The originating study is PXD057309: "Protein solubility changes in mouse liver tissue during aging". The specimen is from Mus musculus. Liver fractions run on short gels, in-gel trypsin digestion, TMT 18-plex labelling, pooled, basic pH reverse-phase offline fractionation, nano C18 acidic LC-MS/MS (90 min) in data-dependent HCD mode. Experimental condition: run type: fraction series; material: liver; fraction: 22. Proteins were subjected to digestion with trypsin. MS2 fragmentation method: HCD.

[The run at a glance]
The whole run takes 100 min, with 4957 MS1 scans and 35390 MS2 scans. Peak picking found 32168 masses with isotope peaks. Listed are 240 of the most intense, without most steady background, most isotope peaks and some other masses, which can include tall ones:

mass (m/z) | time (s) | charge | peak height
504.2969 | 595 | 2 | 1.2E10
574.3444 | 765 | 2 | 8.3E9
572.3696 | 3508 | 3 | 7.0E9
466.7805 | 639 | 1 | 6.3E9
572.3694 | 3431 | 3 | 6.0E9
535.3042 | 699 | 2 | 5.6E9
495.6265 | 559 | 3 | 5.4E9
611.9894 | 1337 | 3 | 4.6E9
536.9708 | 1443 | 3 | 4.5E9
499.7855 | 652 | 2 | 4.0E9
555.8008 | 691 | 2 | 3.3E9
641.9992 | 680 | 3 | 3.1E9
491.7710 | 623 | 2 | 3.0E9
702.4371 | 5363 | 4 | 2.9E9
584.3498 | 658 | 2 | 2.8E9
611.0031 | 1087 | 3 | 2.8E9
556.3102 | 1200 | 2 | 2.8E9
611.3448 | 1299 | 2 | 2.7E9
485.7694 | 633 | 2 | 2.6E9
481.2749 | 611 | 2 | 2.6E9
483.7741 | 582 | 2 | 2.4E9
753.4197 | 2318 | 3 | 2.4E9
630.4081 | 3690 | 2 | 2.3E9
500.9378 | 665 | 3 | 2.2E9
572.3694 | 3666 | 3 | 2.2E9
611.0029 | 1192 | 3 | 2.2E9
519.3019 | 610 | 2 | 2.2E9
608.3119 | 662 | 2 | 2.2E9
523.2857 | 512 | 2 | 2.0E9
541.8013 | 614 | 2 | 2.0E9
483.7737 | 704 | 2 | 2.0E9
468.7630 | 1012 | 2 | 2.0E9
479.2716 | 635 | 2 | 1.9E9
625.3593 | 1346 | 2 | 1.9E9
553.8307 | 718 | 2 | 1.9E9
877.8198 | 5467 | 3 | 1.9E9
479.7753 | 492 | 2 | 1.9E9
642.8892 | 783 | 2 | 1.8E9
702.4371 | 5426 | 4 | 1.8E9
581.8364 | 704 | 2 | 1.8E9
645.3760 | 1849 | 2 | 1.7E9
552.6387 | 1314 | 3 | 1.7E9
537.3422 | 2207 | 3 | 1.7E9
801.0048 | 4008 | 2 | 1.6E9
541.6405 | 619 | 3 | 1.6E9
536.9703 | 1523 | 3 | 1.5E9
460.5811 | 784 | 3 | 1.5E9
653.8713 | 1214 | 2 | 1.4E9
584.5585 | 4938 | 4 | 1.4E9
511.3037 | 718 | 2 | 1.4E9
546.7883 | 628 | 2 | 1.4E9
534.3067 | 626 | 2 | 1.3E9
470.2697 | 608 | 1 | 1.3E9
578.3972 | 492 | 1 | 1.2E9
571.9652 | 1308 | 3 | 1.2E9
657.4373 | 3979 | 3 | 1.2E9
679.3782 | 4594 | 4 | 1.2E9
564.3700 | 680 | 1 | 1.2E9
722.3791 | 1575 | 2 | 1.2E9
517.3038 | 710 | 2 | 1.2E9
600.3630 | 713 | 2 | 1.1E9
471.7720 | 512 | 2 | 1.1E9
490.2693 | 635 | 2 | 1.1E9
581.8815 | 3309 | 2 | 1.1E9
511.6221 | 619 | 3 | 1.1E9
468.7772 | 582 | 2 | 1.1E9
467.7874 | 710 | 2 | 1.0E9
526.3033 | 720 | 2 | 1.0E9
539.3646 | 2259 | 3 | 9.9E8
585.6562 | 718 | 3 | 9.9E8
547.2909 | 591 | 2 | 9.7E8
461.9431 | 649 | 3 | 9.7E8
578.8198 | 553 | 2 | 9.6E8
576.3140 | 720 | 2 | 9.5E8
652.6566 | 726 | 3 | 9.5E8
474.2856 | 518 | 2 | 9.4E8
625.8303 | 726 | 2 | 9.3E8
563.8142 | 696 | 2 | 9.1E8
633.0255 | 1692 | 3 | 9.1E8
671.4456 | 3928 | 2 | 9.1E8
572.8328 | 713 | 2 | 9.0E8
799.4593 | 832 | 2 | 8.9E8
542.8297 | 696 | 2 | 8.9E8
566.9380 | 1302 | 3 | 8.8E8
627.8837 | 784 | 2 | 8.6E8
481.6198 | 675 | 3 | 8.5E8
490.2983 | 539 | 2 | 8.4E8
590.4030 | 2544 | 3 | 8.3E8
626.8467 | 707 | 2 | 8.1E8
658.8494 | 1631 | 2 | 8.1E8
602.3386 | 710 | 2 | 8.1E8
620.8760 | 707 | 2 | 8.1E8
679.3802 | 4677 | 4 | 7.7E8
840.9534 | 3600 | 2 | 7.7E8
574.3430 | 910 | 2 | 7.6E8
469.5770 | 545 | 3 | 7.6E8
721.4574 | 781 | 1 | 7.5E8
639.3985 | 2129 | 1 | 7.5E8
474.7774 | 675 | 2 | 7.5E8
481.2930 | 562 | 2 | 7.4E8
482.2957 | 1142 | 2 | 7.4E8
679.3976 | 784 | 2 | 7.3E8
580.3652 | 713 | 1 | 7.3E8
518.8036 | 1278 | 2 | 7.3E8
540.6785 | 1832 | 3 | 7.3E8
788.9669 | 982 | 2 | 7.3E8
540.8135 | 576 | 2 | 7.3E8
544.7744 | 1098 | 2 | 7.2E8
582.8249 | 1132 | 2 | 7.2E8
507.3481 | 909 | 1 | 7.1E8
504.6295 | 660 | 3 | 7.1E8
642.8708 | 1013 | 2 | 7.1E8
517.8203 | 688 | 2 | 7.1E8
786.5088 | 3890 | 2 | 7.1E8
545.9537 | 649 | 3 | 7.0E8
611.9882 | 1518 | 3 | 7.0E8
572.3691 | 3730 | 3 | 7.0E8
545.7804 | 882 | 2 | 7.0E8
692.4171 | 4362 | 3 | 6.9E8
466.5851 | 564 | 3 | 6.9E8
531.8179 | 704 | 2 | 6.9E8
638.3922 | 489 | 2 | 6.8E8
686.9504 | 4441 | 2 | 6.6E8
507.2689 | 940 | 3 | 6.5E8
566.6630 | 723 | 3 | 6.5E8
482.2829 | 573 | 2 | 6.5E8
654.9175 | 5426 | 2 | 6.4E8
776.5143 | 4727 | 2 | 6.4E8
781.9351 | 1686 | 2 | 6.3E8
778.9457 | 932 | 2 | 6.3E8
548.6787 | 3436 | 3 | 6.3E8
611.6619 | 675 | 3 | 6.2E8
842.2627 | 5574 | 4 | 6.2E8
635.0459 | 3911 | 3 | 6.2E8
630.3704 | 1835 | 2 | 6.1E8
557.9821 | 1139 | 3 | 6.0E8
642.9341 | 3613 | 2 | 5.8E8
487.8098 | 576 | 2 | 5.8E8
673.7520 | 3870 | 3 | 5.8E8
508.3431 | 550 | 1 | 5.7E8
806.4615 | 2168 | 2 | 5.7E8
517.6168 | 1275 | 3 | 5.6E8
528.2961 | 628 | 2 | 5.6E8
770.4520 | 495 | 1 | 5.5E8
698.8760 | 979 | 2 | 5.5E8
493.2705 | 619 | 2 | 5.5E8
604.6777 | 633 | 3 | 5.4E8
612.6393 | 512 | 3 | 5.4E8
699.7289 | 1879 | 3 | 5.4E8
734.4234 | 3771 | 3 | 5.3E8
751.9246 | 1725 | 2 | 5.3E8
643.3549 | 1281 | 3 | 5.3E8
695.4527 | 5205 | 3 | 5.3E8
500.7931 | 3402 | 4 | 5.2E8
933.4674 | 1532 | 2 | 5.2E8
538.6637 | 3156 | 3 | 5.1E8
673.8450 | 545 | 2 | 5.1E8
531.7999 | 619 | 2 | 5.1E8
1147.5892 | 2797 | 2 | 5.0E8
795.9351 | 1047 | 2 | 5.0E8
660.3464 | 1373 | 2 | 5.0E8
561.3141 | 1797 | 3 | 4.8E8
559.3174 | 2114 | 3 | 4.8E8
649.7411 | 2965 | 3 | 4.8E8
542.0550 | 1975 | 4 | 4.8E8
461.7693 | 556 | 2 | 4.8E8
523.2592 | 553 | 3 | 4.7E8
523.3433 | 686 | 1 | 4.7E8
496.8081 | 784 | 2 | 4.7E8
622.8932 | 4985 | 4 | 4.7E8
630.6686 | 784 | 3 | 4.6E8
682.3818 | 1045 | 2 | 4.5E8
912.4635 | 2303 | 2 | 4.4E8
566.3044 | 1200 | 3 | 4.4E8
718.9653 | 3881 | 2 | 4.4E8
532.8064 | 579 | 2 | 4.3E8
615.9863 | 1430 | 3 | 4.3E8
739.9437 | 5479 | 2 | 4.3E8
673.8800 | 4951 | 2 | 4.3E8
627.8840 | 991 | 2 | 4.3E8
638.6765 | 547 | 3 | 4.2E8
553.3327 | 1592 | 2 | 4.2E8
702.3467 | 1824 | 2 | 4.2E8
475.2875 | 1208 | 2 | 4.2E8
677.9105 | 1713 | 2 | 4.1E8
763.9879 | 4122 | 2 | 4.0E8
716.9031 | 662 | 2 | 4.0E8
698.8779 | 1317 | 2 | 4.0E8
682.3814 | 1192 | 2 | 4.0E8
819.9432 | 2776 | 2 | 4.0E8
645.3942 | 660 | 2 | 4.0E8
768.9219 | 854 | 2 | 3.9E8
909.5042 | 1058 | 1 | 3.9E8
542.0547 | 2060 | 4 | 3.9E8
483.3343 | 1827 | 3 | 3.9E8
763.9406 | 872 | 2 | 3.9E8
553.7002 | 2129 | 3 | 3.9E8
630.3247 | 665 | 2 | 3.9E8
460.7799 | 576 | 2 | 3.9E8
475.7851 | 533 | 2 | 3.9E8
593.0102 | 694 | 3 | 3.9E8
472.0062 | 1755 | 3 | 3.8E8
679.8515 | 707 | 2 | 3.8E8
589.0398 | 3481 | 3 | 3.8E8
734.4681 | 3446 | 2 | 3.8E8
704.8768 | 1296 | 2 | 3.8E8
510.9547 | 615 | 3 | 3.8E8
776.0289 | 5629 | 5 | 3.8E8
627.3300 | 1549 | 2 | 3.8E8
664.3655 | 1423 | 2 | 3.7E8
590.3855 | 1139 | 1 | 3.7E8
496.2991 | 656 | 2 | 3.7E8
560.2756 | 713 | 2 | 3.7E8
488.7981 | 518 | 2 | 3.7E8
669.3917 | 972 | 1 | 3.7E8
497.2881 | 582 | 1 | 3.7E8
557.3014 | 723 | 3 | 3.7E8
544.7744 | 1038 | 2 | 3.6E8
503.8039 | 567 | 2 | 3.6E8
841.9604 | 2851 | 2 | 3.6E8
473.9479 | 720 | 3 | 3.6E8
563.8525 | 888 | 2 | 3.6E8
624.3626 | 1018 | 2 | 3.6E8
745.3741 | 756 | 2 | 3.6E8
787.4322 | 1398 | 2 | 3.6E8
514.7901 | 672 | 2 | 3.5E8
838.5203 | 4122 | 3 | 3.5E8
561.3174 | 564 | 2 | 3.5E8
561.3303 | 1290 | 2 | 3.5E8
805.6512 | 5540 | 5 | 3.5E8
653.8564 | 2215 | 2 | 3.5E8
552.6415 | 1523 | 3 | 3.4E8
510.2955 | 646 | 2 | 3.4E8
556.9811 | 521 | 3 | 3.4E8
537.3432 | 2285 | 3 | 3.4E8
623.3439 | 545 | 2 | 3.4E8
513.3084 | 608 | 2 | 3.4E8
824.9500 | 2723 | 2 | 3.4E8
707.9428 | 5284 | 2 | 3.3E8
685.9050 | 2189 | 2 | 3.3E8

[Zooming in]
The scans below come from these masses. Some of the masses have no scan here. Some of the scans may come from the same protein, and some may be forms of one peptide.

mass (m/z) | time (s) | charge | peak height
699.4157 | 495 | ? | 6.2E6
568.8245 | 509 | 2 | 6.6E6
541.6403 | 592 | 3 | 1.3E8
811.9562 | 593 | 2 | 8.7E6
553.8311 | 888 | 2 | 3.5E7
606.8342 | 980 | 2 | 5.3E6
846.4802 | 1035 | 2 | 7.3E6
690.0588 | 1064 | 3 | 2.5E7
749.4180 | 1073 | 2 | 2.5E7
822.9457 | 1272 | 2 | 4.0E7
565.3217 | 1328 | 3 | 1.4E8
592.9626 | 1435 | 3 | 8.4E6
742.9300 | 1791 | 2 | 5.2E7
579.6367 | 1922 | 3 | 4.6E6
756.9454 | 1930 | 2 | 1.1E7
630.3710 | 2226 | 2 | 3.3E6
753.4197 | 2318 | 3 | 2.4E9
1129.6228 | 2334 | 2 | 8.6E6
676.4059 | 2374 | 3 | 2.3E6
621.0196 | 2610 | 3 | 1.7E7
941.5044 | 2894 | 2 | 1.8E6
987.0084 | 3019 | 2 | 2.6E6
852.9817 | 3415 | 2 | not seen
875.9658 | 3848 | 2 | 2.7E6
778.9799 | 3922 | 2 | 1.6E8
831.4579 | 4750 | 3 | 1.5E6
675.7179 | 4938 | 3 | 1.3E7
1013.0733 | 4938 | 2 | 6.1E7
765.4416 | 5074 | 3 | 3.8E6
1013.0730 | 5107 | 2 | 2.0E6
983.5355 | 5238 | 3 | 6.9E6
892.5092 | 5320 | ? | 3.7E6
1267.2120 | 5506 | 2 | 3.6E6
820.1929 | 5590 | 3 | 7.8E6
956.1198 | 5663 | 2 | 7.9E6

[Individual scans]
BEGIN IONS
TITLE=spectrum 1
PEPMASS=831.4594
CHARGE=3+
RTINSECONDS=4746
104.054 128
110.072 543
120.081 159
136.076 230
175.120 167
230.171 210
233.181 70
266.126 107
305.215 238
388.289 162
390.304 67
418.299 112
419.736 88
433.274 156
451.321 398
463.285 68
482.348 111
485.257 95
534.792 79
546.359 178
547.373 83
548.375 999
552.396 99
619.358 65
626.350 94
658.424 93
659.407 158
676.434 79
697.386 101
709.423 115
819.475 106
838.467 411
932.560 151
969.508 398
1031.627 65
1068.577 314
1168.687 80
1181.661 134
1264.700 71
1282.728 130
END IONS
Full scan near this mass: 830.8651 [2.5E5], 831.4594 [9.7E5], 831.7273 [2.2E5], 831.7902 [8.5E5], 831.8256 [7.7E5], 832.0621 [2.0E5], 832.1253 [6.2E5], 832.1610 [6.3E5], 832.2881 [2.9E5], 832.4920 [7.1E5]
Peptide: [TMTpro]-QLYEMVLTYSFHQPK[TMTpro] (0.99)
Interpreted peaks:
451.321 → y1+
548.375 → y2+
676.434 → y3+
433.274 → b1+
546.359 → b2+
709.423 → b3+
838.467 → b4+
969.508 → b5+
1068.577 → b6+
1181.661 → b7+
658.424 → y3-H2O+
659.407 → y3-NH3+
1264.700 → b8-H2O+
266.126 → HQ internal
104.054 → immonium M
110.072 → immonium H
120.081 → immonium F
136.076 → immonium Y
305.215 → cleaved tag

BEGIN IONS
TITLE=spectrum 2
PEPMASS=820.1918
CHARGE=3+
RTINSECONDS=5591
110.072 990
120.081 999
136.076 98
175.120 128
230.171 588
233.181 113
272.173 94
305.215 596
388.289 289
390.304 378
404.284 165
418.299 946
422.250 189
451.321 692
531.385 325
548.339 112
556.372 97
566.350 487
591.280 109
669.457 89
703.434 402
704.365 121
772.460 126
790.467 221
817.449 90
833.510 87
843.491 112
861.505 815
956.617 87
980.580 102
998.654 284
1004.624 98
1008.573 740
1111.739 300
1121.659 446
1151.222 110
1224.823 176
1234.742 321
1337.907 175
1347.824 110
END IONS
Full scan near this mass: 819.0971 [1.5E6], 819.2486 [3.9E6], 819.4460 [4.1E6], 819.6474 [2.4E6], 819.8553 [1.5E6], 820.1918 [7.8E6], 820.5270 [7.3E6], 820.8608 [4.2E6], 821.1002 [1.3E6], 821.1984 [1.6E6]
Peptide: [TMTpro]-IIGDSAFLLILK[TMTpro]DK[TMTpro] (0.99)
Interpreted peaks:
451.321 → y1+
566.350 → y2+
998.654 → y3+
1111.739 → y4+
556.372 → y4++
1224.823 → y5+
1337.907 → y6+
669.457 → y6++
418.299 → b1+
531.385 → b2+
703.434 → b4+
790.467 → b5+
861.505 → b6+
1008.573 → b7+
1121.659 → b8+
1234.742 → b9+
1347.824 → b10+
1004.624 → b13++
548.339 → y2-H2O+
772.460 → b5-H2O+
843.491 → b6-H2O+
390.304 → a1+
833.510 → a6+
980.580 → a7+
120.081 → immonium F
305.215 → cleaved tag

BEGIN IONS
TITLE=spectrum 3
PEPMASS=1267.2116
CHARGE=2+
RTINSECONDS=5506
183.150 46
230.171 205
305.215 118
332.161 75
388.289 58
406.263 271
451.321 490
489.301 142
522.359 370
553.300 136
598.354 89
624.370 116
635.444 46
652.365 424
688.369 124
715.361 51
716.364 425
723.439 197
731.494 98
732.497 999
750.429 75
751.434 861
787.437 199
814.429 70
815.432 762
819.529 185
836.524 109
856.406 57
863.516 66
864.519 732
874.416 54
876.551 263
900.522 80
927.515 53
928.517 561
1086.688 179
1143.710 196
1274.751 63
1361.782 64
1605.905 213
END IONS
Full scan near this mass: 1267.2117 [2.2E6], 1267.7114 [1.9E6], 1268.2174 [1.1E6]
Peptide: [TMTpro]-TM[Oxidation]YVIPFSMGPLGSPLAK[TMTpro] (0.99)
Interpreted peaks:
451.321 → y1+
522.359 → y2+
635.444 → y3+
732.497 → y4+
819.529 → y5+
876.551 → y6+
1086.688 → y8+
1143.710 → y9+
1274.751 → y10+
1361.782 → y11+
1605.905 → y13+
406.263 → b1+
553.300 → b2+
716.364 → b3+
815.432 → b4+
928.517 → b5+
900.522 → y15-H2O++
489.301 → b2-CH4SO+
652.365 → b3-CH4SO+
751.434 → b4-CH4SO+
864.519 → b5-CH4SO+
688.369 → a3+
787.437 → a4+
332.161 → PFS internal
305.215 → cleaved tag

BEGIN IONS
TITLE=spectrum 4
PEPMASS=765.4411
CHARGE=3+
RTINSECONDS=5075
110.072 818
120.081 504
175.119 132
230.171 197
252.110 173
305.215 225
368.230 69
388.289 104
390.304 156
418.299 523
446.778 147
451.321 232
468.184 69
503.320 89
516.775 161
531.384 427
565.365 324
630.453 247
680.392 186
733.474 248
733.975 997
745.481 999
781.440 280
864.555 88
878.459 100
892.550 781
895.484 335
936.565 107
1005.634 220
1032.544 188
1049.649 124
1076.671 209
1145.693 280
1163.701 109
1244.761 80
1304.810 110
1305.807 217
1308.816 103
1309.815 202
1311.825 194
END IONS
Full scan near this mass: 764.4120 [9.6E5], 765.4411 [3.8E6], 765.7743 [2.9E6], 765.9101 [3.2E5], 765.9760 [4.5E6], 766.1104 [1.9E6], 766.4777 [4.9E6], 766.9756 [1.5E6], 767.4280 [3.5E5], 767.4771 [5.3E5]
Peptide: [TMTpro]-LIVDFLASVHNTDNK[TMTpro] (0.99)
Interpreted peaks:
451.321 → y1+
565.365 → y2+
680.392 → y3+
781.440 → y4+
895.484 → y5+
1032.544 → y6+
516.775 → y6++
418.299 → b1+
531.384 → b2+
630.453 → b3+
745.481 → b4+
892.550 → b5+
1005.634 → b6+
1076.671 → b7+
1163.701 → b8+
878.459 → y5-NH3+
1145.693 → b8-H2O+
1244.761 → b9-H2O+
390.304 → a1+
864.555 → a5+
252.110 → HN internal
468.184 → HNTD internal
110.072 → immonium H
120.081 → immonium F
305.215 → cleaved tag

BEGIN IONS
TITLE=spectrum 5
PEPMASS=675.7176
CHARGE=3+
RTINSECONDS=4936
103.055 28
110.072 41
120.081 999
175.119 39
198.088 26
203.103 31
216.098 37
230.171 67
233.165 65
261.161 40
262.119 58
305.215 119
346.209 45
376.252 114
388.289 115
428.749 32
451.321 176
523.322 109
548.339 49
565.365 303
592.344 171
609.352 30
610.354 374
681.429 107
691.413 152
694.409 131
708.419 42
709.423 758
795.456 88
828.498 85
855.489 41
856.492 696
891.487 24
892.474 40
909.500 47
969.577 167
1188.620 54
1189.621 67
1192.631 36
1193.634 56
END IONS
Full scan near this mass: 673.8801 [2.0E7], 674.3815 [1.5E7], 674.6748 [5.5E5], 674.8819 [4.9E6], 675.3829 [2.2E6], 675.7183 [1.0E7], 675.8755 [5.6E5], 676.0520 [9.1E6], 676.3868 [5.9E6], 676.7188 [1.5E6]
Peptide: [TMTpro]-AFSVFLFNTENK[TMTpro] (0.99)
Interpreted peaks:
451.321 → y1+
565.365 → y2+
694.409 → y3+
795.456 → y4+
909.500 → y5+
376.252 → b1+
523.322 → b2+
610.354 → b3+
709.423 → b4+
856.492 → b5+
969.577 → b6+
548.339 → y2-NH3+
891.487 → y5-H2O+
892.474 → y5-NH3+
592.344 → b3-H2O+
691.413 → b4-H2O+
681.429 → a4+
828.498 → a5+
198.088 → NT-H2O internal
216.098 → NT internal
233.165 → FL-CO internal
261.161 → FL internal
262.119 → FN internal
120.081 → immonium F
305.215 → cleaved tag

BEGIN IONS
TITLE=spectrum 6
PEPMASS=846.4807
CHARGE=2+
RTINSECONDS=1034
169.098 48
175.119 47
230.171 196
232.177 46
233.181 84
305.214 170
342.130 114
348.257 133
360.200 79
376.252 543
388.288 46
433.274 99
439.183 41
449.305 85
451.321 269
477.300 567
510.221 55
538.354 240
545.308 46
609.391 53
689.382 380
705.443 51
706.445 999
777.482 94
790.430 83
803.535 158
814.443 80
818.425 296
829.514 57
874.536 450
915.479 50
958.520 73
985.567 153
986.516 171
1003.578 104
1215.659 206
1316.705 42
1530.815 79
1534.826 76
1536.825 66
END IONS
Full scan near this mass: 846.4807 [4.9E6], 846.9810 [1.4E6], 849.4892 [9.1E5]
Peptide: [TMTpro]-ATPDEPAPASK[TMTpro] (0.99)
Interpreted peaks:
451.321 → y1+
538.354 → y2+
609.391 → y3+
706.445 → y4+
777.482 → y5+
874.536 → y6+
1003.578 → y7+
1215.659 → y9+
1316.705 → y10+
376.252 → b1+
477.300 → b2+
689.382 → b4+
818.425 → b5+
915.479 → b6+
986.516 → b7+
985.567 → y7-H2O+
348.257 → a1+
449.305 → a2+
790.430 → a5+
958.520 → a7+
169.098 → PA internal
342.130 → PDE internal
439.183 → PDEP internal
510.221 → PDEPA internal
305.214 → cleaved tag

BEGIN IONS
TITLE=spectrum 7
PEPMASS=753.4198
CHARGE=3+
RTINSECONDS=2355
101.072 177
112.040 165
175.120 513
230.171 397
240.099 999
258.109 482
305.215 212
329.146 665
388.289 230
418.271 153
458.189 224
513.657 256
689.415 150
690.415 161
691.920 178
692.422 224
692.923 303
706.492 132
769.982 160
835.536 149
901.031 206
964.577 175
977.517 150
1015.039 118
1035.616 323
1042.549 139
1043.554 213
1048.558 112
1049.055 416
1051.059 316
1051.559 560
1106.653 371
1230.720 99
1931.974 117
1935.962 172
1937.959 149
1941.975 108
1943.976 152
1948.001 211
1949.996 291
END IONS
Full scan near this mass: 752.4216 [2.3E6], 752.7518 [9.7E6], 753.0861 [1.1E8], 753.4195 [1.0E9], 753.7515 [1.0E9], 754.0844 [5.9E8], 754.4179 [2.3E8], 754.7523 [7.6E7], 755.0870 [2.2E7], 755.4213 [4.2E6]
Peptide: [Acetyl]-SQAEFDK[TMTpro]AAEEVK[TMTpro]R (0.99)
Interpreted peaks:
175.120 → y1+
706.492 → y3+
835.536 → y4+
418.271 → y4++
964.577 → y5+
1035.616 → y6+
1106.653 → y7+
769.982 → y8++
901.031 → y10++
258.109 → b2+
329.146 → b3+
458.189 → b4+
240.099 → b2-H2O+
690.415 → DK[TMTpro]AA internal
101.072 → immonium Q
305.215 → cleaved tag

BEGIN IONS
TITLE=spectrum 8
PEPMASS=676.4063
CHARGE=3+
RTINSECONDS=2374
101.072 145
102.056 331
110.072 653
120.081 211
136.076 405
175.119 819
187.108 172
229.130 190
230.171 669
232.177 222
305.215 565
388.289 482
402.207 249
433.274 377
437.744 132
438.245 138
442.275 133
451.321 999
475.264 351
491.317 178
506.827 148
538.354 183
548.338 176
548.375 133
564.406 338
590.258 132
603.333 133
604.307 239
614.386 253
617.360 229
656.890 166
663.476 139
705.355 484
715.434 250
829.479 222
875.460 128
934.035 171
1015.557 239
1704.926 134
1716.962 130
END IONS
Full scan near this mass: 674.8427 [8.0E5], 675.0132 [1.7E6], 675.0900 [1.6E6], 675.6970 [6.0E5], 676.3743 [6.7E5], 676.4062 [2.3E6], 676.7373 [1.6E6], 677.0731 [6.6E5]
Peptide: [TMTpro]-QK[TMTpro]FWNTYK[TMTpro] (0.99)
Interpreted peaks:
451.321 → y1+
614.386 → y2+
715.434 → y3+
829.479 → y4+
1015.557 → y5+
433.274 → b1+
506.827 → b3++
656.890 → b5++
101.072 → immonium Q
120.081 → immonium F
136.076 → immonium Y
305.215 → cleaved tag

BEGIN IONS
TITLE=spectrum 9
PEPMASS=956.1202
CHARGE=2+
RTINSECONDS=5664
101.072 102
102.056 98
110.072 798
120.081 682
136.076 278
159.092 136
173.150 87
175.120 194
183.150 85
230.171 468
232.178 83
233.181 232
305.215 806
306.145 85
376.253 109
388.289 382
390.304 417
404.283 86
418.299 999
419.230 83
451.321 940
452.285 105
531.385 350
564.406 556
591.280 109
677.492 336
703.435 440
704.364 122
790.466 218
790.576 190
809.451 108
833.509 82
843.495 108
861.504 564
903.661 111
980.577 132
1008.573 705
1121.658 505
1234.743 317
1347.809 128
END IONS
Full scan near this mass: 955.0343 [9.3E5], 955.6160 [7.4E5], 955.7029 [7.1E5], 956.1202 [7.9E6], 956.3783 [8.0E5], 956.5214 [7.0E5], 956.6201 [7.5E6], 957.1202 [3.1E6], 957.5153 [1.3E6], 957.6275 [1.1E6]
Against scan 2, the neutral mass is about 547.33 Da lighter. Shared peaks include scan 2's b2+, b4+, b5+, b6+, b7+, b8+, b9+ and y1+. Shifted by that mass: that scan's y4+ to 564.406 (y2+ here), y5+ to 677.492 (y3+ here), y6+ to 790.576 (y4+ here).
Peptide: [TMTpro]-IIGDSAFLLILK[TMTpro] (0.99)
Interpreted peaks:
451.321 → y1+
564.406 → y2+
677.492 → y3+
790.576 → y4+
903.661 → y5+
418.299 → b1+
531.385 → b2+
703.435 → b4+
790.466 → b5+
861.504 → b6+
1008.573 → b7+
1121.658 → b8+
1234.743 → b9+
843.495 → b6-H2O+
390.304 → a1+
833.509 → a6+
980.577 → a7+
306.145 → SAF internal
419.230 → SAFL internal
120.081 → immonium F
305.215 → cleaved tag

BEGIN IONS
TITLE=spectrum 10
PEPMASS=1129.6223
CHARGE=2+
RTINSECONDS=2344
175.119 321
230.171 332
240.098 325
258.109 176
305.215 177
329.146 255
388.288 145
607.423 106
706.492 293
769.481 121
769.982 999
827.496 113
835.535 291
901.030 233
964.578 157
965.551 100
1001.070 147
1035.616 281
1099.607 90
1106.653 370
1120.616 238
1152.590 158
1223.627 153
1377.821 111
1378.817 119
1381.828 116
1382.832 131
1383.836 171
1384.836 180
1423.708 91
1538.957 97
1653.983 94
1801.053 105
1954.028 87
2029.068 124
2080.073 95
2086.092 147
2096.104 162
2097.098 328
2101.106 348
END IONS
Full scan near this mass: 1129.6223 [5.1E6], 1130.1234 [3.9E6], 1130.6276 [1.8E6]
The same neutral mass as scan 7, in a different charge state and at about the same time. Shared peaks include scan 7's y1+, y3+, y4+, y5+, y6+, y7+, y8++ and y10++.
Peptide: [Acetyl]-SQAEFDK[TMTpro]AAEEVK[TMTpro]R (0.99)
Interpreted peaks:
175.119 → y1+
607.423 → y2+
706.492 → y3+
835.535 → y4+
964.578 → y5+
1035.616 → y6+
1106.653 → y7+
1538.957 → y8+
769.982 → y8++
1653.983 → y9+
827.496 → y9++
1801.053 → y10+
901.030 → y10++
965.551 → y11++
1001.070 → y12++
258.109 → b2+
329.146 → b3+
1152.590 → b7+
1223.627 → b8+
1423.708 → b10+
240.098 → b2-H2O+
1120.616 → prec-H2O++
305.215 → cleaved tag

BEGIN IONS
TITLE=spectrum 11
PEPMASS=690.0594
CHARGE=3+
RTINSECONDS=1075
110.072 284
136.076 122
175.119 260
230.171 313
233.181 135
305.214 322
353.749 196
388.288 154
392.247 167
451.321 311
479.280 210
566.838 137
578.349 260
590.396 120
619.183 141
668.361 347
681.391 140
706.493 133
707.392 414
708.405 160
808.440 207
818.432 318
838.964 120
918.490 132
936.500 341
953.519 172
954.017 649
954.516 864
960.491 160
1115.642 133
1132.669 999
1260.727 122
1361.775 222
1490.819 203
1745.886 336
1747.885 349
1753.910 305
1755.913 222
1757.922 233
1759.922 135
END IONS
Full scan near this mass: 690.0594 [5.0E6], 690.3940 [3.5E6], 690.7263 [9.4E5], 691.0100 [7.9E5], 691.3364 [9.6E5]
Peptide: [TMTpro]-SSVETQPAEEVRK[TMTpro] (0.99)
Interpreted peaks:
451.321 → y1+
706.493 → y3+
353.749 → y3++
1132.669 → y7+
566.838 → y7++
1260.727 → y8+
1361.775 → y9+
681.391 → y9++
1490.819 → y10+
838.964 → y12++
392.247 → b1+
479.280 → b2+
578.349 → b3+
707.392 → b4+
808.440 → b5+
936.500 → b6+
590.396 → y2-NH3+
1115.642 → y7-NH3+
918.490 → b6-H2O+
305.214 → cleaved tag

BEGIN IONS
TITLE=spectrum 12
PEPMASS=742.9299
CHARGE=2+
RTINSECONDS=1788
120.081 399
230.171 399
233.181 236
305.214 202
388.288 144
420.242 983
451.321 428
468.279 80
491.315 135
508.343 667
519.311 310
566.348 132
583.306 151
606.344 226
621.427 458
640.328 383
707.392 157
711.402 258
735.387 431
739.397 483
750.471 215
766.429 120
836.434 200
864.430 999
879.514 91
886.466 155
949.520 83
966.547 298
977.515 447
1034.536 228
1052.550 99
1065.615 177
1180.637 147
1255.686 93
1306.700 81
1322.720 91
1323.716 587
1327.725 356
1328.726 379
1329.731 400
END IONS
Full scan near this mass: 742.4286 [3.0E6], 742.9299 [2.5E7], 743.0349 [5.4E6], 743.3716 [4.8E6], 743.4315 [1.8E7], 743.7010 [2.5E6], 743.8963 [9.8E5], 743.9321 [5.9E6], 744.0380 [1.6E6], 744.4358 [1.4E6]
Peptide: [TMTpro]-DVSEELGK[TMTpro] (0.99)
Interpreted peaks:
451.321 → y1+
508.343 → y2+
621.427 → y3+
750.471 → y4+
879.514 → y5+
966.547 → y6+
1065.615 → y7+
420.242 → b1+
519.311 → b2+
606.344 → b3+
735.387 → b4+
864.430 → b5+
977.515 → b6+
1034.536 → b7+
949.520 → y6-NH3+
491.315 → a2+
707.392 → a4+
836.434 → a5+
305.214 → cleaved tag

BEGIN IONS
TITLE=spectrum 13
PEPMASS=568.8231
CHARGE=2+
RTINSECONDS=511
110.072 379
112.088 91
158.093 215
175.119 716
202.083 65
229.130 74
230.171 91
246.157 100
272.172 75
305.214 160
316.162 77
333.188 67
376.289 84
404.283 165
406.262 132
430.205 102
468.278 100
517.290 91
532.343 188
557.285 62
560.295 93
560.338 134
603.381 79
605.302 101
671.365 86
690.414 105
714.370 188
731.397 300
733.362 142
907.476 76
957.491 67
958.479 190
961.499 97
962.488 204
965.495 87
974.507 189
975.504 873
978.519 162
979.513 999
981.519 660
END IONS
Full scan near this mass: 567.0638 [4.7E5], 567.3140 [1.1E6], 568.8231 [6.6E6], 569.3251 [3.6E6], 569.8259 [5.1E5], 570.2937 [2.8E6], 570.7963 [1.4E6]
Peptide: [TMTpro]-VQASNSAR (0.99)
Interpreted peaks:
175.119 → y1+
246.157 → y2+
333.188 → y3+
605.302 → y6+
733.362 → y7+
404.283 → b1+
532.343 → b2+
603.381 → b3+
690.414 → b4+
158.093 → y1-NH3+
229.130 → y2-NH3+
316.162 → y3-NH3+
430.205 → y4-NH3+
376.289 → a1+
112.088 → immonium R-NH3
305.214 → cleaved tag

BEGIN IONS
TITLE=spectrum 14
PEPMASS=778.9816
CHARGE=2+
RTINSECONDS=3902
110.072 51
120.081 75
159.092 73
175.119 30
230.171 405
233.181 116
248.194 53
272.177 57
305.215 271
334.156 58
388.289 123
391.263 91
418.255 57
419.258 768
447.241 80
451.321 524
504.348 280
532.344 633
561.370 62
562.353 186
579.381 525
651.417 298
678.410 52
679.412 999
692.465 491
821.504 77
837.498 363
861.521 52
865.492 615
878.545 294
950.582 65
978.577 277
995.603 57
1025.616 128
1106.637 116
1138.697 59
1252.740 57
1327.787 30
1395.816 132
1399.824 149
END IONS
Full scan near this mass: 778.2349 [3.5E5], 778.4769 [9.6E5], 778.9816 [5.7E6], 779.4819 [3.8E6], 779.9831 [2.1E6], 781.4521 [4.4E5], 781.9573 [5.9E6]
Peptide: [TMTpro]-NLFWIQK[TMTpro] (0.99)
Interpreted peaks:
451.321 → y1+
579.381 → y2+
692.465 → y3+
878.545 → y4+
1025.616 → y5+
1138.697 → y6+
419.258 → b1+
532.344 → b2+
679.412 → b3+
865.492 → b4+
978.577 → b5+
1106.637 → b6+
561.370 → y2-H2O+
562.353 → y2-NH3+
861.521 → y4-NH3+
391.263 → a1+
504.348 → a2+
651.417 → a3+
837.498 → a4+
950.582 → a5+
334.156 → FW internal
447.241 → LFW internal
120.081 → immonium F
159.092 → immonium W
305.215 → cleaved tag

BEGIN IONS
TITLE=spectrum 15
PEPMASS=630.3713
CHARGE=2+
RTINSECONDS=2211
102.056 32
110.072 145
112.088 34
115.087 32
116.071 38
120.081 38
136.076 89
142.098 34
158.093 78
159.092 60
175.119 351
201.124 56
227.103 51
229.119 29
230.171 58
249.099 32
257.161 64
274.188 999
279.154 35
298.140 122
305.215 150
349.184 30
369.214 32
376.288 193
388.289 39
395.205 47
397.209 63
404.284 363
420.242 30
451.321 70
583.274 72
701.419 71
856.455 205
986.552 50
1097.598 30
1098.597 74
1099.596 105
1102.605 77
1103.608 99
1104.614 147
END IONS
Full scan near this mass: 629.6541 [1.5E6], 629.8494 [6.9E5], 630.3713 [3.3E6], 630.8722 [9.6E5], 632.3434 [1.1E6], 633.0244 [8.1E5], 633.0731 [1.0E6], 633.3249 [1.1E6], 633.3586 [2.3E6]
Peptide: [TMTpro]-VPEAVADVR (0.99)
Interpreted peaks:
175.119 → y1+
274.188 → y2+
856.455 → y8+
404.284 → b1+
701.419 → b4+
986.552 → b7+
158.093 → y1-NH3+
257.161 → y2-NH3+
376.288 → a1+
227.103 → PE internal
298.140 → PEA internal
397.209 → PEAV internal
583.274 → PEAVAD internal
102.056 → immonium E
112.088 → immonium R-NH3
305.215 → cleaved tag

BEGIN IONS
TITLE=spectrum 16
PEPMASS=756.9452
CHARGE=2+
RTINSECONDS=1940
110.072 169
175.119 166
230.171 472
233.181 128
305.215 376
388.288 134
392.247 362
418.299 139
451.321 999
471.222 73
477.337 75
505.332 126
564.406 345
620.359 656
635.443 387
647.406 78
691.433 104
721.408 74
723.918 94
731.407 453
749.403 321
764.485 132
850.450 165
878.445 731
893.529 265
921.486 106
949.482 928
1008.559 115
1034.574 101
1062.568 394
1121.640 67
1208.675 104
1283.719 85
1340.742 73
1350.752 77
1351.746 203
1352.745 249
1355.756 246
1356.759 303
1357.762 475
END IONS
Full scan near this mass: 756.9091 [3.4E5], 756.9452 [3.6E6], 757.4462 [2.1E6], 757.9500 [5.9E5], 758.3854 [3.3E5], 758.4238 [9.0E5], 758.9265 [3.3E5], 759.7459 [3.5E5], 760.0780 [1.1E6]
Peptide: [TMTpro]-SLDEEAIK[TMTpro] (0.99)
Interpreted peaks:
451.321 → y1+
564.406 → y2+
635.443 → y3+
764.485 → y4+
893.529 → y5+
1008.559 → y6+
1121.640 → y7+
392.247 → b1+
505.332 → b2+
620.359 → b3+
749.403 → b4+
878.445 → b5+
949.482 → b6+
1062.568 → b7+
477.337 → a2+
721.408 → a4+
850.450 → a5+
921.486 → a6+
1034.574 → a7+
305.215 → cleaved tag

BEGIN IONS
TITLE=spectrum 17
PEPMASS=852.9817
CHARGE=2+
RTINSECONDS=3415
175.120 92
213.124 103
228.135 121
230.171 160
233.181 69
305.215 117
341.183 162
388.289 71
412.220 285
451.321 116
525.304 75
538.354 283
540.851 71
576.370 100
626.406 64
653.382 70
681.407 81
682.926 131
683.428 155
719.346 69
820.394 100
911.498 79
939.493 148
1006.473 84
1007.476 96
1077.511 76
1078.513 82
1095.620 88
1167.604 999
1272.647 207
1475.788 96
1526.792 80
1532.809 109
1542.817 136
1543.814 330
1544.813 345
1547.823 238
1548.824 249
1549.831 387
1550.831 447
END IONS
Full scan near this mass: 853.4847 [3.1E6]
Peptide: [Acetyl]-AVQALREELDSK[TMTpro] (0.99)
Interpreted peaks:
451.321 → y1+
538.354 → y2+
653.382 → y3+
213.124 → b2+
341.183 → b3+
412.220 → b4+
525.304 → b5+
681.407 → b6+
939.493 → b8+
1167.604 → b10+
911.498 → a8+
305.215 → cleaved tag

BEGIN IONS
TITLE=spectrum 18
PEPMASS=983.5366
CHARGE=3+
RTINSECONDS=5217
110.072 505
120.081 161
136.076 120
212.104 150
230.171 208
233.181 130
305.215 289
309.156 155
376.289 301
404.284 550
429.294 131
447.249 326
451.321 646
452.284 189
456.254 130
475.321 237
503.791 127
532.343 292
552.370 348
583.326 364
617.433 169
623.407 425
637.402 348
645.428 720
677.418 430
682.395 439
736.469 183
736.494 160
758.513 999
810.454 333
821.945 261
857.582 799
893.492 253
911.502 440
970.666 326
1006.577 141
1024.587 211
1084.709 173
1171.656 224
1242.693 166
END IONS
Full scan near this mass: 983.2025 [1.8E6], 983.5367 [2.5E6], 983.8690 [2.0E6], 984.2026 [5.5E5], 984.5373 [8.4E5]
Peptide: [TMTpro]-FMVQTIFAPPNISDM[Oxidation]EAVWK[TMTpro] (0.90)
Interpreted peaks:
451.321 → y1+
637.402 → y2+
736.469 → y3+
452.284 → b1+
583.326 → b2+
682.395 → b3+
810.454 → b4+
911.502 → b5+
1024.587 → b6+
1171.656 → b7+
1242.693 → b8+
893.492 → b5-H2O+
1006.577 → b6-H2O+
309.156 → PPN internal
120.081 → immonium F
305.215 → cleaved tag

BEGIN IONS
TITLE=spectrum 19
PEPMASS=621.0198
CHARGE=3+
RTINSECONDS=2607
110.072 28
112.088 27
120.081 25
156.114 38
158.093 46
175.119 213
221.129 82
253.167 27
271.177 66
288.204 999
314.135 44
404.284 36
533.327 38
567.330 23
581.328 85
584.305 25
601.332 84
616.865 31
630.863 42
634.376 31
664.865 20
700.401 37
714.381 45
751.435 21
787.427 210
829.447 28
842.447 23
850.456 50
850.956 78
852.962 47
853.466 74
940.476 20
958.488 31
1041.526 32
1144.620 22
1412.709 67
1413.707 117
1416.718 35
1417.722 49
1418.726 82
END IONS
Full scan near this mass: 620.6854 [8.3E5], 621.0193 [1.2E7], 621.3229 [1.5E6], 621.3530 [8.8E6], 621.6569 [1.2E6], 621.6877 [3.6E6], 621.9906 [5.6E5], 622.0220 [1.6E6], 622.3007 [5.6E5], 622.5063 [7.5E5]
Peptide: [TMTpro]-VETLREEVPTDLR (0.99)
Interpreted peaks:
175.119 → y1+
288.204 → y2+
601.332 → y5+
700.401 → y6+
829.447 → y7+
958.488 → y8+
664.865 → y11++
404.284 → b1+
533.327 → b2+
634.376 → b3+
581.328 → b7++
630.863 → b8++
787.427 → b11++
158.093 → y1-NH3+
271.177 → y2-NH3+
584.305 → y5-NH3+
940.476 → y8-H2O+
1144.620 → b7-NH3+
314.135 → PTD internal
112.088 → immonium R-NH3

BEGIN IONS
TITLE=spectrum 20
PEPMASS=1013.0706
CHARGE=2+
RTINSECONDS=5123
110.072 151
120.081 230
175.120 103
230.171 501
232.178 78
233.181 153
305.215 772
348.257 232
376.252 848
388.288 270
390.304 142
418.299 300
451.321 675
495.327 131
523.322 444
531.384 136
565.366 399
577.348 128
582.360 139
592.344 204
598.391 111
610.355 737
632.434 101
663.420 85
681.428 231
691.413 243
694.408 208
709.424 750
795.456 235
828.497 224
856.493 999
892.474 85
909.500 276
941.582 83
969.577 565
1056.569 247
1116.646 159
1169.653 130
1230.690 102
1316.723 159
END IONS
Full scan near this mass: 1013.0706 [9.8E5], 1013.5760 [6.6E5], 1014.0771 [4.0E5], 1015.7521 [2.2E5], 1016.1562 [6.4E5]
The same neutral mass as scan 5, in a different charge state, but 3 min later. The peaks in common include scan 5's b4+, b5+, b6+, y1+, y2+, y3+, y4+ and y5+.
Peptide: [TMTpro]-AFSVFLFNTENK[TMTpro] (0.99)
Interpreted peaks:
451.321 → y1+
565.366 → y2+
694.408 → y3+
795.456 → y4+
909.500 → y5+
1056.569 → y6+
1169.653 → y7+
1316.723 → y8+
376.252 → b1+
523.322 → b2+
610.355 → b3+
709.424 → b4+
856.493 → b5+
969.577 → b6+
1116.646 → b7+
1230.690 → b8+
892.474 → y5-NH3+
592.344 → b3-H2O+
691.413 → b4-H2O+
348.257 → a1+
495.327 → a2+
582.360 → a3+
681.428 → a4+
828.497 → a5+
941.582 → a6+
120.081 → immonium F
305.215 → cleaved tag

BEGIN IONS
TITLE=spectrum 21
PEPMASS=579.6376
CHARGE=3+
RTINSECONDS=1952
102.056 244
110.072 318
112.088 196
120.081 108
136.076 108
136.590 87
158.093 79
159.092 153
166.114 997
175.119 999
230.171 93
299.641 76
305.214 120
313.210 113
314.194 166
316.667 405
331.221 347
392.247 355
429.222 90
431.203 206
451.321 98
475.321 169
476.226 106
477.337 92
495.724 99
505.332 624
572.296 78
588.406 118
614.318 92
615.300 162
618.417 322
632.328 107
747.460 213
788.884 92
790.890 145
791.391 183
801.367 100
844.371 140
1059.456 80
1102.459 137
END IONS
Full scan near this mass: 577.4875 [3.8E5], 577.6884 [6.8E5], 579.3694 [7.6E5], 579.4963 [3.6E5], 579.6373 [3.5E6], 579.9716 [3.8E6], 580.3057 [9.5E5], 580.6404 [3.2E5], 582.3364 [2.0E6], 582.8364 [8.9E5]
Peptide: [TMTpro]-SLIEEGGDWDRR (0.99)
Interpreted peaks:
175.119 → y1+
331.221 → y2+
166.114 → y2++
632.328 → y4+
316.667 → y4++
431.203 → y7++
495.724 → y8++
392.247 → b1+
505.332 → b2+
618.417 → b3+
747.460 → b4+
158.093 → y1-NH3+
313.210 → y2-H2O+
314.194 → y2-NH3+
429.222 → y3-NH3+
614.318 → y4-H2O+
615.300 → y4-NH3+
844.371 → y7-NH3+
1102.459 → y9-NH3+
477.337 → a2+
102.056 → immonium E
112.088 → immonium R-NH3
159.092 → immonium W
305.214 → cleaved tag

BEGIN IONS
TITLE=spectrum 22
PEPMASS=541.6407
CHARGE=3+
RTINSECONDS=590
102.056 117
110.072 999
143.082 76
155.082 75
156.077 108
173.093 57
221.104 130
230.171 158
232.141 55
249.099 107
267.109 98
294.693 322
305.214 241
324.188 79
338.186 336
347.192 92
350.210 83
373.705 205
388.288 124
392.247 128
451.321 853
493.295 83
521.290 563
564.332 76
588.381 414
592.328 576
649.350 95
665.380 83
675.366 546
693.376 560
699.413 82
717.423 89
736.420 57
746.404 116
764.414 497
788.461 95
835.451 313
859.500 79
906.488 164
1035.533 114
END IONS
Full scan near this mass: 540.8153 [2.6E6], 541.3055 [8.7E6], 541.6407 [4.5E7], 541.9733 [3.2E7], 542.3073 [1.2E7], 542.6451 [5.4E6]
Peptide: [TMTpro]-SEATAAAEHK[TMTpro] (0.99)
Interpreted peaks:
451.321 → y1+
588.381 → y2+
294.693 → y2++
717.423 → y3+
788.461 → y4+
859.500 → y5+
392.247 → b1+
521.290 → b2+
592.328 → b3+
693.376 → b4+
764.414 → b5+
835.451 → b6+
906.488 → b7+
1035.533 → b8+
699.413 → y3-H2O+
350.210 → y3-H2O++
675.366 → b4-H2O+
746.404 → b5-H2O+
493.295 → a2+
564.332 → a3+
665.380 → a4+
736.420 → a5+
143.082 → AA internal
155.082 → AT-H2O internal
173.093 → AT internal
249.099 → EH-H2O internal
267.109 → EH internal
102.056 → immonium E
110.072 → immonium H
305.214 → cleaved tag

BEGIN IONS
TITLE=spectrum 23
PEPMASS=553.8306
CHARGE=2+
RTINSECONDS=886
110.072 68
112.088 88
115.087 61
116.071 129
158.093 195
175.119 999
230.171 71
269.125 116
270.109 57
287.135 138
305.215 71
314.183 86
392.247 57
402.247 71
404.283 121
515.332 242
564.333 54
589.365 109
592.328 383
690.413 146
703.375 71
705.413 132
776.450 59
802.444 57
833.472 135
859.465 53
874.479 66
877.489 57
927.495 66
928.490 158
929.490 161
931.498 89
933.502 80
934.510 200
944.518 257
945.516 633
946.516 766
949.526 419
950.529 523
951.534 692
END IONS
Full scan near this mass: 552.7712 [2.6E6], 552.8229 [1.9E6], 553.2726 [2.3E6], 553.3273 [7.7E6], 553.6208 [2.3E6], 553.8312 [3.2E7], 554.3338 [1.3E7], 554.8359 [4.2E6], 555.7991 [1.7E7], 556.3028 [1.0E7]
Peptide: [TMTpro]-SAEIAGVR (0.99)
Interpreted peaks:
175.119 → y1+
402.247 → y4+
515.332 → y5+
392.247 → b1+
592.328 → b3+
705.413 → b4+
776.450 → b5+
833.472 → b6+
158.093 → y1-NH3+
314.183 → y3-NH3+
564.333 → a3+
112.088 → immonium R-NH3
305.215 → cleaved tag

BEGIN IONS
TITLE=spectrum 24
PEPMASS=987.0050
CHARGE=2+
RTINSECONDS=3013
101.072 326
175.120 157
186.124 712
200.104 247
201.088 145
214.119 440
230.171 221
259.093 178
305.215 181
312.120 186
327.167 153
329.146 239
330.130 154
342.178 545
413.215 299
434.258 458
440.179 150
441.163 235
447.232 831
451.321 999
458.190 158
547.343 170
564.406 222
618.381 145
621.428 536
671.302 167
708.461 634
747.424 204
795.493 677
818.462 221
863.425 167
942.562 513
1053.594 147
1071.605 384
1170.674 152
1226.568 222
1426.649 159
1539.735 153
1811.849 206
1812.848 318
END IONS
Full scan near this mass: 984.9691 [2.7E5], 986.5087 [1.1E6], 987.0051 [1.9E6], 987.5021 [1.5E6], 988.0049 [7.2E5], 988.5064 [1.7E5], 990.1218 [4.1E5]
Peptide: [TMTpro]-EIAEAYETLSDANSR (0.90)
Interpreted peaks:
175.120 → y1+
447.232 → y4+
863.425 → y8+
1226.568 → y11+
1426.649 → y13+
1539.735 → y14+
434.258 → b1+
547.343 → b2+
618.381 → b3+
747.424 → b4+
818.462 → b5+
305.215 → cleaved tag

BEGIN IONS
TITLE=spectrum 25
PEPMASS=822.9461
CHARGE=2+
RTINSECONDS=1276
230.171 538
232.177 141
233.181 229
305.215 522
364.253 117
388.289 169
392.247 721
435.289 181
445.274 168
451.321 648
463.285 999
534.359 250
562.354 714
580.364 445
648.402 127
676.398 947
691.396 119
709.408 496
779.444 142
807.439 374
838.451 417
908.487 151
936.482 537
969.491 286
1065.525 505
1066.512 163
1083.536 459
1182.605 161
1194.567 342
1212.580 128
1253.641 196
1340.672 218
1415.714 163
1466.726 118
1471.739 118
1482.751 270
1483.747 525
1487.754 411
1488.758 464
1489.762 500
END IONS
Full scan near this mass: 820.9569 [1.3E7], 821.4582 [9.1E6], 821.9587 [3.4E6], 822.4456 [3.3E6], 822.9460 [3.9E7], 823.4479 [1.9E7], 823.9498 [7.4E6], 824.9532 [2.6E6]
Peptide: [TMTpro]-SAVNMEEEK[TMTpro] (0.99)
Interpreted peaks:
451.321 → y1+
580.364 → y2+
709.408 → y3+
838.451 → y4+
969.491 → y5+
1083.536 → y6+
1182.605 → y7+
1253.641 → y8+
392.247 → b1+
463.285 → b2+
562.354 → b3+
676.398 → b4+
807.439 → b5+
936.482 → b6+
1065.525 → b7+
1194.567 → b8+
691.396 → y3-H2O+
1066.512 → y6-NH3+
445.274 → b2-H2O+
364.253 → a1+
435.289 → a2+
534.359 → a3+
648.402 → a4+
779.444 → a5+
908.487 → a6+
305.215 → cleaved tag

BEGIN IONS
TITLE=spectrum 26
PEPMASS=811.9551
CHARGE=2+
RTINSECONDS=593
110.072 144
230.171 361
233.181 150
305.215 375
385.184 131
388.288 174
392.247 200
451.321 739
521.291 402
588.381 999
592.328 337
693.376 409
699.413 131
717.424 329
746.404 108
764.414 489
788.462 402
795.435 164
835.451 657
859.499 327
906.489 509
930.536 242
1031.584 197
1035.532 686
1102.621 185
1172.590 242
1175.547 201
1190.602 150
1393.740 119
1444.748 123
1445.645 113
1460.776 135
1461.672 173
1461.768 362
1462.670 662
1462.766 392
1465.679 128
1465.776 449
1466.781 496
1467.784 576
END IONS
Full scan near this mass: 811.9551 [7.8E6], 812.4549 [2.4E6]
The same neutral mass as scan 22, in a different charge state and at about the same time. Recurring here: scan 22's b6+, b7+, b8+, y1+, y2+, y3+, y4+ and y5+.
Peptide: [TMTpro]-SEATAAAEHK[TMTpro] (0.99)
Interpreted peaks:
451.321 → y1+
588.381 → y2+
717.424 → y3+
788.462 → y4+
859.499 → y5+
930.536 → y6+
1031.584 → y7+
1102.621 → y8+
392.247 → b1+
521.291 → b2+
592.328 → b3+
693.376 → b4+
764.414 → b5+
835.451 → b6+
906.489 → b7+
1035.532 → b8+
1172.590 → b9+
699.413 → y3-H2O+
746.404 → b5-H2O+
110.072 → immonium H
305.215 → cleaved tag

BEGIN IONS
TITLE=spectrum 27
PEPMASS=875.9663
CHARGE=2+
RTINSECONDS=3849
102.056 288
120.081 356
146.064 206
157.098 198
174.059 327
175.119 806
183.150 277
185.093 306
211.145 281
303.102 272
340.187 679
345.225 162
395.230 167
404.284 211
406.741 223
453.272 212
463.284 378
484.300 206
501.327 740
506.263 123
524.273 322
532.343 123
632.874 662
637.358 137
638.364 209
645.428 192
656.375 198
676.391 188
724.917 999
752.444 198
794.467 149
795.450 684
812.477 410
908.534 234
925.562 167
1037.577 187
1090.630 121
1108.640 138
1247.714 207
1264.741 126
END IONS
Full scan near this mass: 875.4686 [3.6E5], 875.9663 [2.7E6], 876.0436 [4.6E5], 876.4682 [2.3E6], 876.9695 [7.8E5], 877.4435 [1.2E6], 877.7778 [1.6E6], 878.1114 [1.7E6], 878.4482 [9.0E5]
Peptide: [Acetyl]-MEPSPLELPVDAVRR (0.99)
Interpreted peaks:
175.119 → y1+
501.327 → y4+
812.477 → y7+
406.741 → y7++
925.562 → y8+
463.284 → y8++
1264.741 → y11+
632.874 → y11++
676.391 → y12++
724.917 → y13++
174.059 → b1+
303.102 → b2+
484.300 → y4-NH3+
794.467 → y7-H2O+
795.450 → y7-NH3+
908.534 → y8-NH3+
1037.577 → y9-NH3+
1247.714 → y11-NH3+
146.064 → a1+
157.098 → PS-CO internal
183.150 → PL-CO internal
185.093 → PS internal
211.145 → PL internal
340.187 → PLE internal
395.230 → PSPL internal
453.272 → PLEL internal
524.273 → PSPLE internal
637.358 → PSPLEL internal
638.364 → PVDAVR internal
102.056 → immonium E

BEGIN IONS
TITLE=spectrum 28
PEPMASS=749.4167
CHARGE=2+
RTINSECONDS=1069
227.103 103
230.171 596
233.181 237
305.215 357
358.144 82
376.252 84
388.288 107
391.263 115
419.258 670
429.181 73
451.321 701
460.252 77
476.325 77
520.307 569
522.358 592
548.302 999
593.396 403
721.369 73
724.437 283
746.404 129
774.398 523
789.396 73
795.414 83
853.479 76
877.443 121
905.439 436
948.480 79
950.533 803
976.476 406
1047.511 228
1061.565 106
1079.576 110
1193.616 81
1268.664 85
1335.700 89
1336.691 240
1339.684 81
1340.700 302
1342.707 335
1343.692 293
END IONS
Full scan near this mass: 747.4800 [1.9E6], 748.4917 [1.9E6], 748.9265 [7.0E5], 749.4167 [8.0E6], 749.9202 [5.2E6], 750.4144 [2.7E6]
Peptide: [TMTpro]-NEPEMAAK[TMTpro] (0.99)
Interpreted peaks:
451.321 → y1+
522.358 → y2+
593.396 → y3+
724.437 → y4+
853.479 → y5+
950.533 → y6+
1079.576 → y7+
419.258 → b1+
548.302 → b2+
774.398 → b4+
905.439 → b5+
976.476 → b6+
1047.511 → b7+
1061.565 → y7-H2O+
391.263 → a1+
520.307 → a2+
746.404 → a4+
877.443 → a5+
948.480 → a6+
227.103 → EP internal
358.144 → PEM internal
429.181 → PEMA internal
305.215 → cleaved tag

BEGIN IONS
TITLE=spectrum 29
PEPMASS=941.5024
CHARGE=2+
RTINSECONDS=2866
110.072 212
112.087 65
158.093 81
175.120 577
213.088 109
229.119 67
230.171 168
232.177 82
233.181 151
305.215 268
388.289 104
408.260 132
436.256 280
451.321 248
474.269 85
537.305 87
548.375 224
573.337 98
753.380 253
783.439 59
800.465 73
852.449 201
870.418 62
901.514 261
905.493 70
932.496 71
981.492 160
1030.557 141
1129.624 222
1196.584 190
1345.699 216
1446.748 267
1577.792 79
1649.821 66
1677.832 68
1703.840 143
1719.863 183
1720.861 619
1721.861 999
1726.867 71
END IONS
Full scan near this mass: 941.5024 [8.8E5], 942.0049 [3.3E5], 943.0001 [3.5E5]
Peptide: [TMTpro]-MTSEVETNIVAVER (0.99)
Interpreted peaks:
175.120 → y1+
474.269 → y4+
573.337 → y5+
800.465 → y7+
901.514 → y8+
1030.557 → y9+
1129.624 → y10+
1345.699 → y12+
1446.748 → y13+
436.256 → b1+
537.305 → b2+
753.380 → b4+
852.449 → b5+
981.492 → b6+
1196.584 → b8+
158.093 → y1-NH3+
783.439 → y7-NH3+
408.260 → a1+
932.496 → prec-H2O++
229.119 → EV internal
112.087 → immonium R-NH3
305.215 → cleaved tag

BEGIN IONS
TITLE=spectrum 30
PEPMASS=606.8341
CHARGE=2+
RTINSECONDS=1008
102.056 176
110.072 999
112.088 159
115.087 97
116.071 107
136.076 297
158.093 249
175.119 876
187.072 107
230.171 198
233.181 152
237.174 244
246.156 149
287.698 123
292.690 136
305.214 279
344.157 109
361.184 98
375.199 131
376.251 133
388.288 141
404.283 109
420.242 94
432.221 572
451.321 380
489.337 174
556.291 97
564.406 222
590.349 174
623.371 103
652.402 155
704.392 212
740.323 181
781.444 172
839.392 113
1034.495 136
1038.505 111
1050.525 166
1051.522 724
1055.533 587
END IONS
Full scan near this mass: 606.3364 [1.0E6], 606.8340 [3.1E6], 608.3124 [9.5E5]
Peptide: [TMTpro]-ALYEAGER (0.99)
Interpreted peaks:
175.119 → y1+
361.184 → y3+
432.221 → y4+
376.251 → b1+
489.337 → b2+
652.402 → b3+
781.444 → b4+
158.093 → y1-NH3+
344.157 → y3-NH3+
102.056 → immonium E
112.088 → immonium R-NH3
136.076 → immonium Y
305.214 → cleaved tag

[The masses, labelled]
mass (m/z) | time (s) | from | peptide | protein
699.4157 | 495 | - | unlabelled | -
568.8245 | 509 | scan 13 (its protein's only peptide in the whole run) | [TMTpro]-VQASNSAR | Gbp9 (rests on one peptide)
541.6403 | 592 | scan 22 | [TMTpro]-SEATAAAEHK[TMTpro] | Pck1
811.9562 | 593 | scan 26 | [TMTpro]-SEATAAAEHK[TMTpro] | Pck1
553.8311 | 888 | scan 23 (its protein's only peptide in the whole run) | [TMTpro]-SAEIAGVR | Mocs2 (rests on one peptide)
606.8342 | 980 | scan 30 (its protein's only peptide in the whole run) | [TMTpro]-ALYEAGER | Anxa1 (rests on one peptide)
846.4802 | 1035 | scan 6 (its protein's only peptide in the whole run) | [TMTpro]-ATPDEPAPASK[TMTpro] | Arhgef17 (rests on one peptide)
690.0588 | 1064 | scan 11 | [TMTpro]-SSVETQPAEEVRK[TMTpro] | Epb41l2
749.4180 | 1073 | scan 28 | [TMTpro]-NEPEMAAK[TMTpro] | Lrpap1
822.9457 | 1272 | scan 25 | [TMTpro]-SAVNMEEEK[TMTpro] | Man2a1
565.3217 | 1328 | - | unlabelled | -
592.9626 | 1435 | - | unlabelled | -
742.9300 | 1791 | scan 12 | [TMTpro]-DVSEELGK[TMTpro] | Rigi
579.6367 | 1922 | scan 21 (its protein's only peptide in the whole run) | [TMTpro]-SLIEEGGDWDRR | Psmd6 (rests on one peptide)
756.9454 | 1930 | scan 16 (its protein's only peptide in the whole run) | [TMTpro]-SLDEEAIK[TMTpro] | Mug1 (or a close relative) (rests on one peptide)
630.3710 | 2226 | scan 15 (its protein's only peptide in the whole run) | [TMTpro]-VPEAVADVR | Fdx1 (rests on one peptide)
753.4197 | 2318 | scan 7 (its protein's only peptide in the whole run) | [Acetyl]-SQAEFDK[TMTpro]AAEEVK[TMTpro]R | Dbi (rests on one peptide)
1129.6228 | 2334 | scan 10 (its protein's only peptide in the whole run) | [Acetyl]-SQAEFDK[TMTpro]AAEEVK[TMTpro]R | Dbi (rests on one peptide)
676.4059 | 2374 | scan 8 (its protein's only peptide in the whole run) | [TMTpro]-QK[TMTpro]FWNTYK[TMTpro] | Mpv17l (rests on one peptide)
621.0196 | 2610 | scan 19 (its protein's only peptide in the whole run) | [TMTpro]-VETLREEVPTDLR | Bsdc1 (rests on one peptide)
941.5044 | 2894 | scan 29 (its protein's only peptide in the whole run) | [TMTpro]-MTSEVETNIVAVER | Abcc2 (rests on one peptide)
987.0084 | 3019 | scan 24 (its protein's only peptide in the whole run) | [TMTpro]-EIAEAYETLSDANSR | Dnajb9 (rests on one peptide)
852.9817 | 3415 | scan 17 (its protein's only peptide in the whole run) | [Acetyl]-AVQALREELDSK[TMTpro] | Vma22 (rests on one peptide)
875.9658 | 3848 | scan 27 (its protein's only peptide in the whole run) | [Acetyl]-MEPSPLELPVDAVRR | Kynu (rests on one peptide)
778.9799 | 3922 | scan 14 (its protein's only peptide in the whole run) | [TMTpro]-NLFWIQK[TMTpro] | Pter (rests on one peptide)
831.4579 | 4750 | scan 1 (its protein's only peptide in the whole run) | [TMTpro]-QLYEMVLTYSFHQPK[TMTpro] | Tpp2 (rests on one peptide)
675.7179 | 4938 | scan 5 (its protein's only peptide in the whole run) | [TMTpro]-AFSVFLFNTENK[TMTpro] | Idi1 (rests on one peptide)
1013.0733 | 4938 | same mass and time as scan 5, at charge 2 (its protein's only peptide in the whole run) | [TMTpro]-AFSVFLFNTENK[TMTpro] | Idi1 (rests on one peptide)
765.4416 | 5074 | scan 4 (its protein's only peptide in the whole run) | [TMTpro]-LIVDFLASVHNTDNK[TMTpro] | Abhd6 (rests on one peptide)
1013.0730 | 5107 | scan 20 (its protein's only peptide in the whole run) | [TMTpro]-AFSVFLFNTENK[TMTpro] | Idi1 (rests on one peptide)
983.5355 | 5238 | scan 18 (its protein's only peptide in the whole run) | [TMTpro]-FMVQTIFAPPNISDM[Oxidation]EAVWK[TMTpro] | Vapa (rests on one peptide)
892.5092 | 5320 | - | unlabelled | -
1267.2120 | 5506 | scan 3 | [TMTpro]-TM[Oxidation]YVIPFSMGPLGSPLAK[TMTpro] | Pck1
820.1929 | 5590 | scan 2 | [TMTpro]-IIGDSAFLLILK[TMTpro]DK[TMTpro] | Man2a1
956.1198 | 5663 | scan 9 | [TMTpro]-IIGDSAFLLILK[TMTpro] | Man2a1

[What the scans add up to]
- Scans 2, 9 and 25: 3 peptides of Alpha-mannosidase 2 (Man2a1, P27046). These scans cover residues 597-610 and 989-997 of its 1150 residues.
- Scans 3, 22 and 26: 2 peptides of Phosphoenolpyruvate carboxykinase, cytosolic [GTP] (Pck1, Q9Z2V4). These scans cover residues 138-155 and 462-471 of its 622 residues.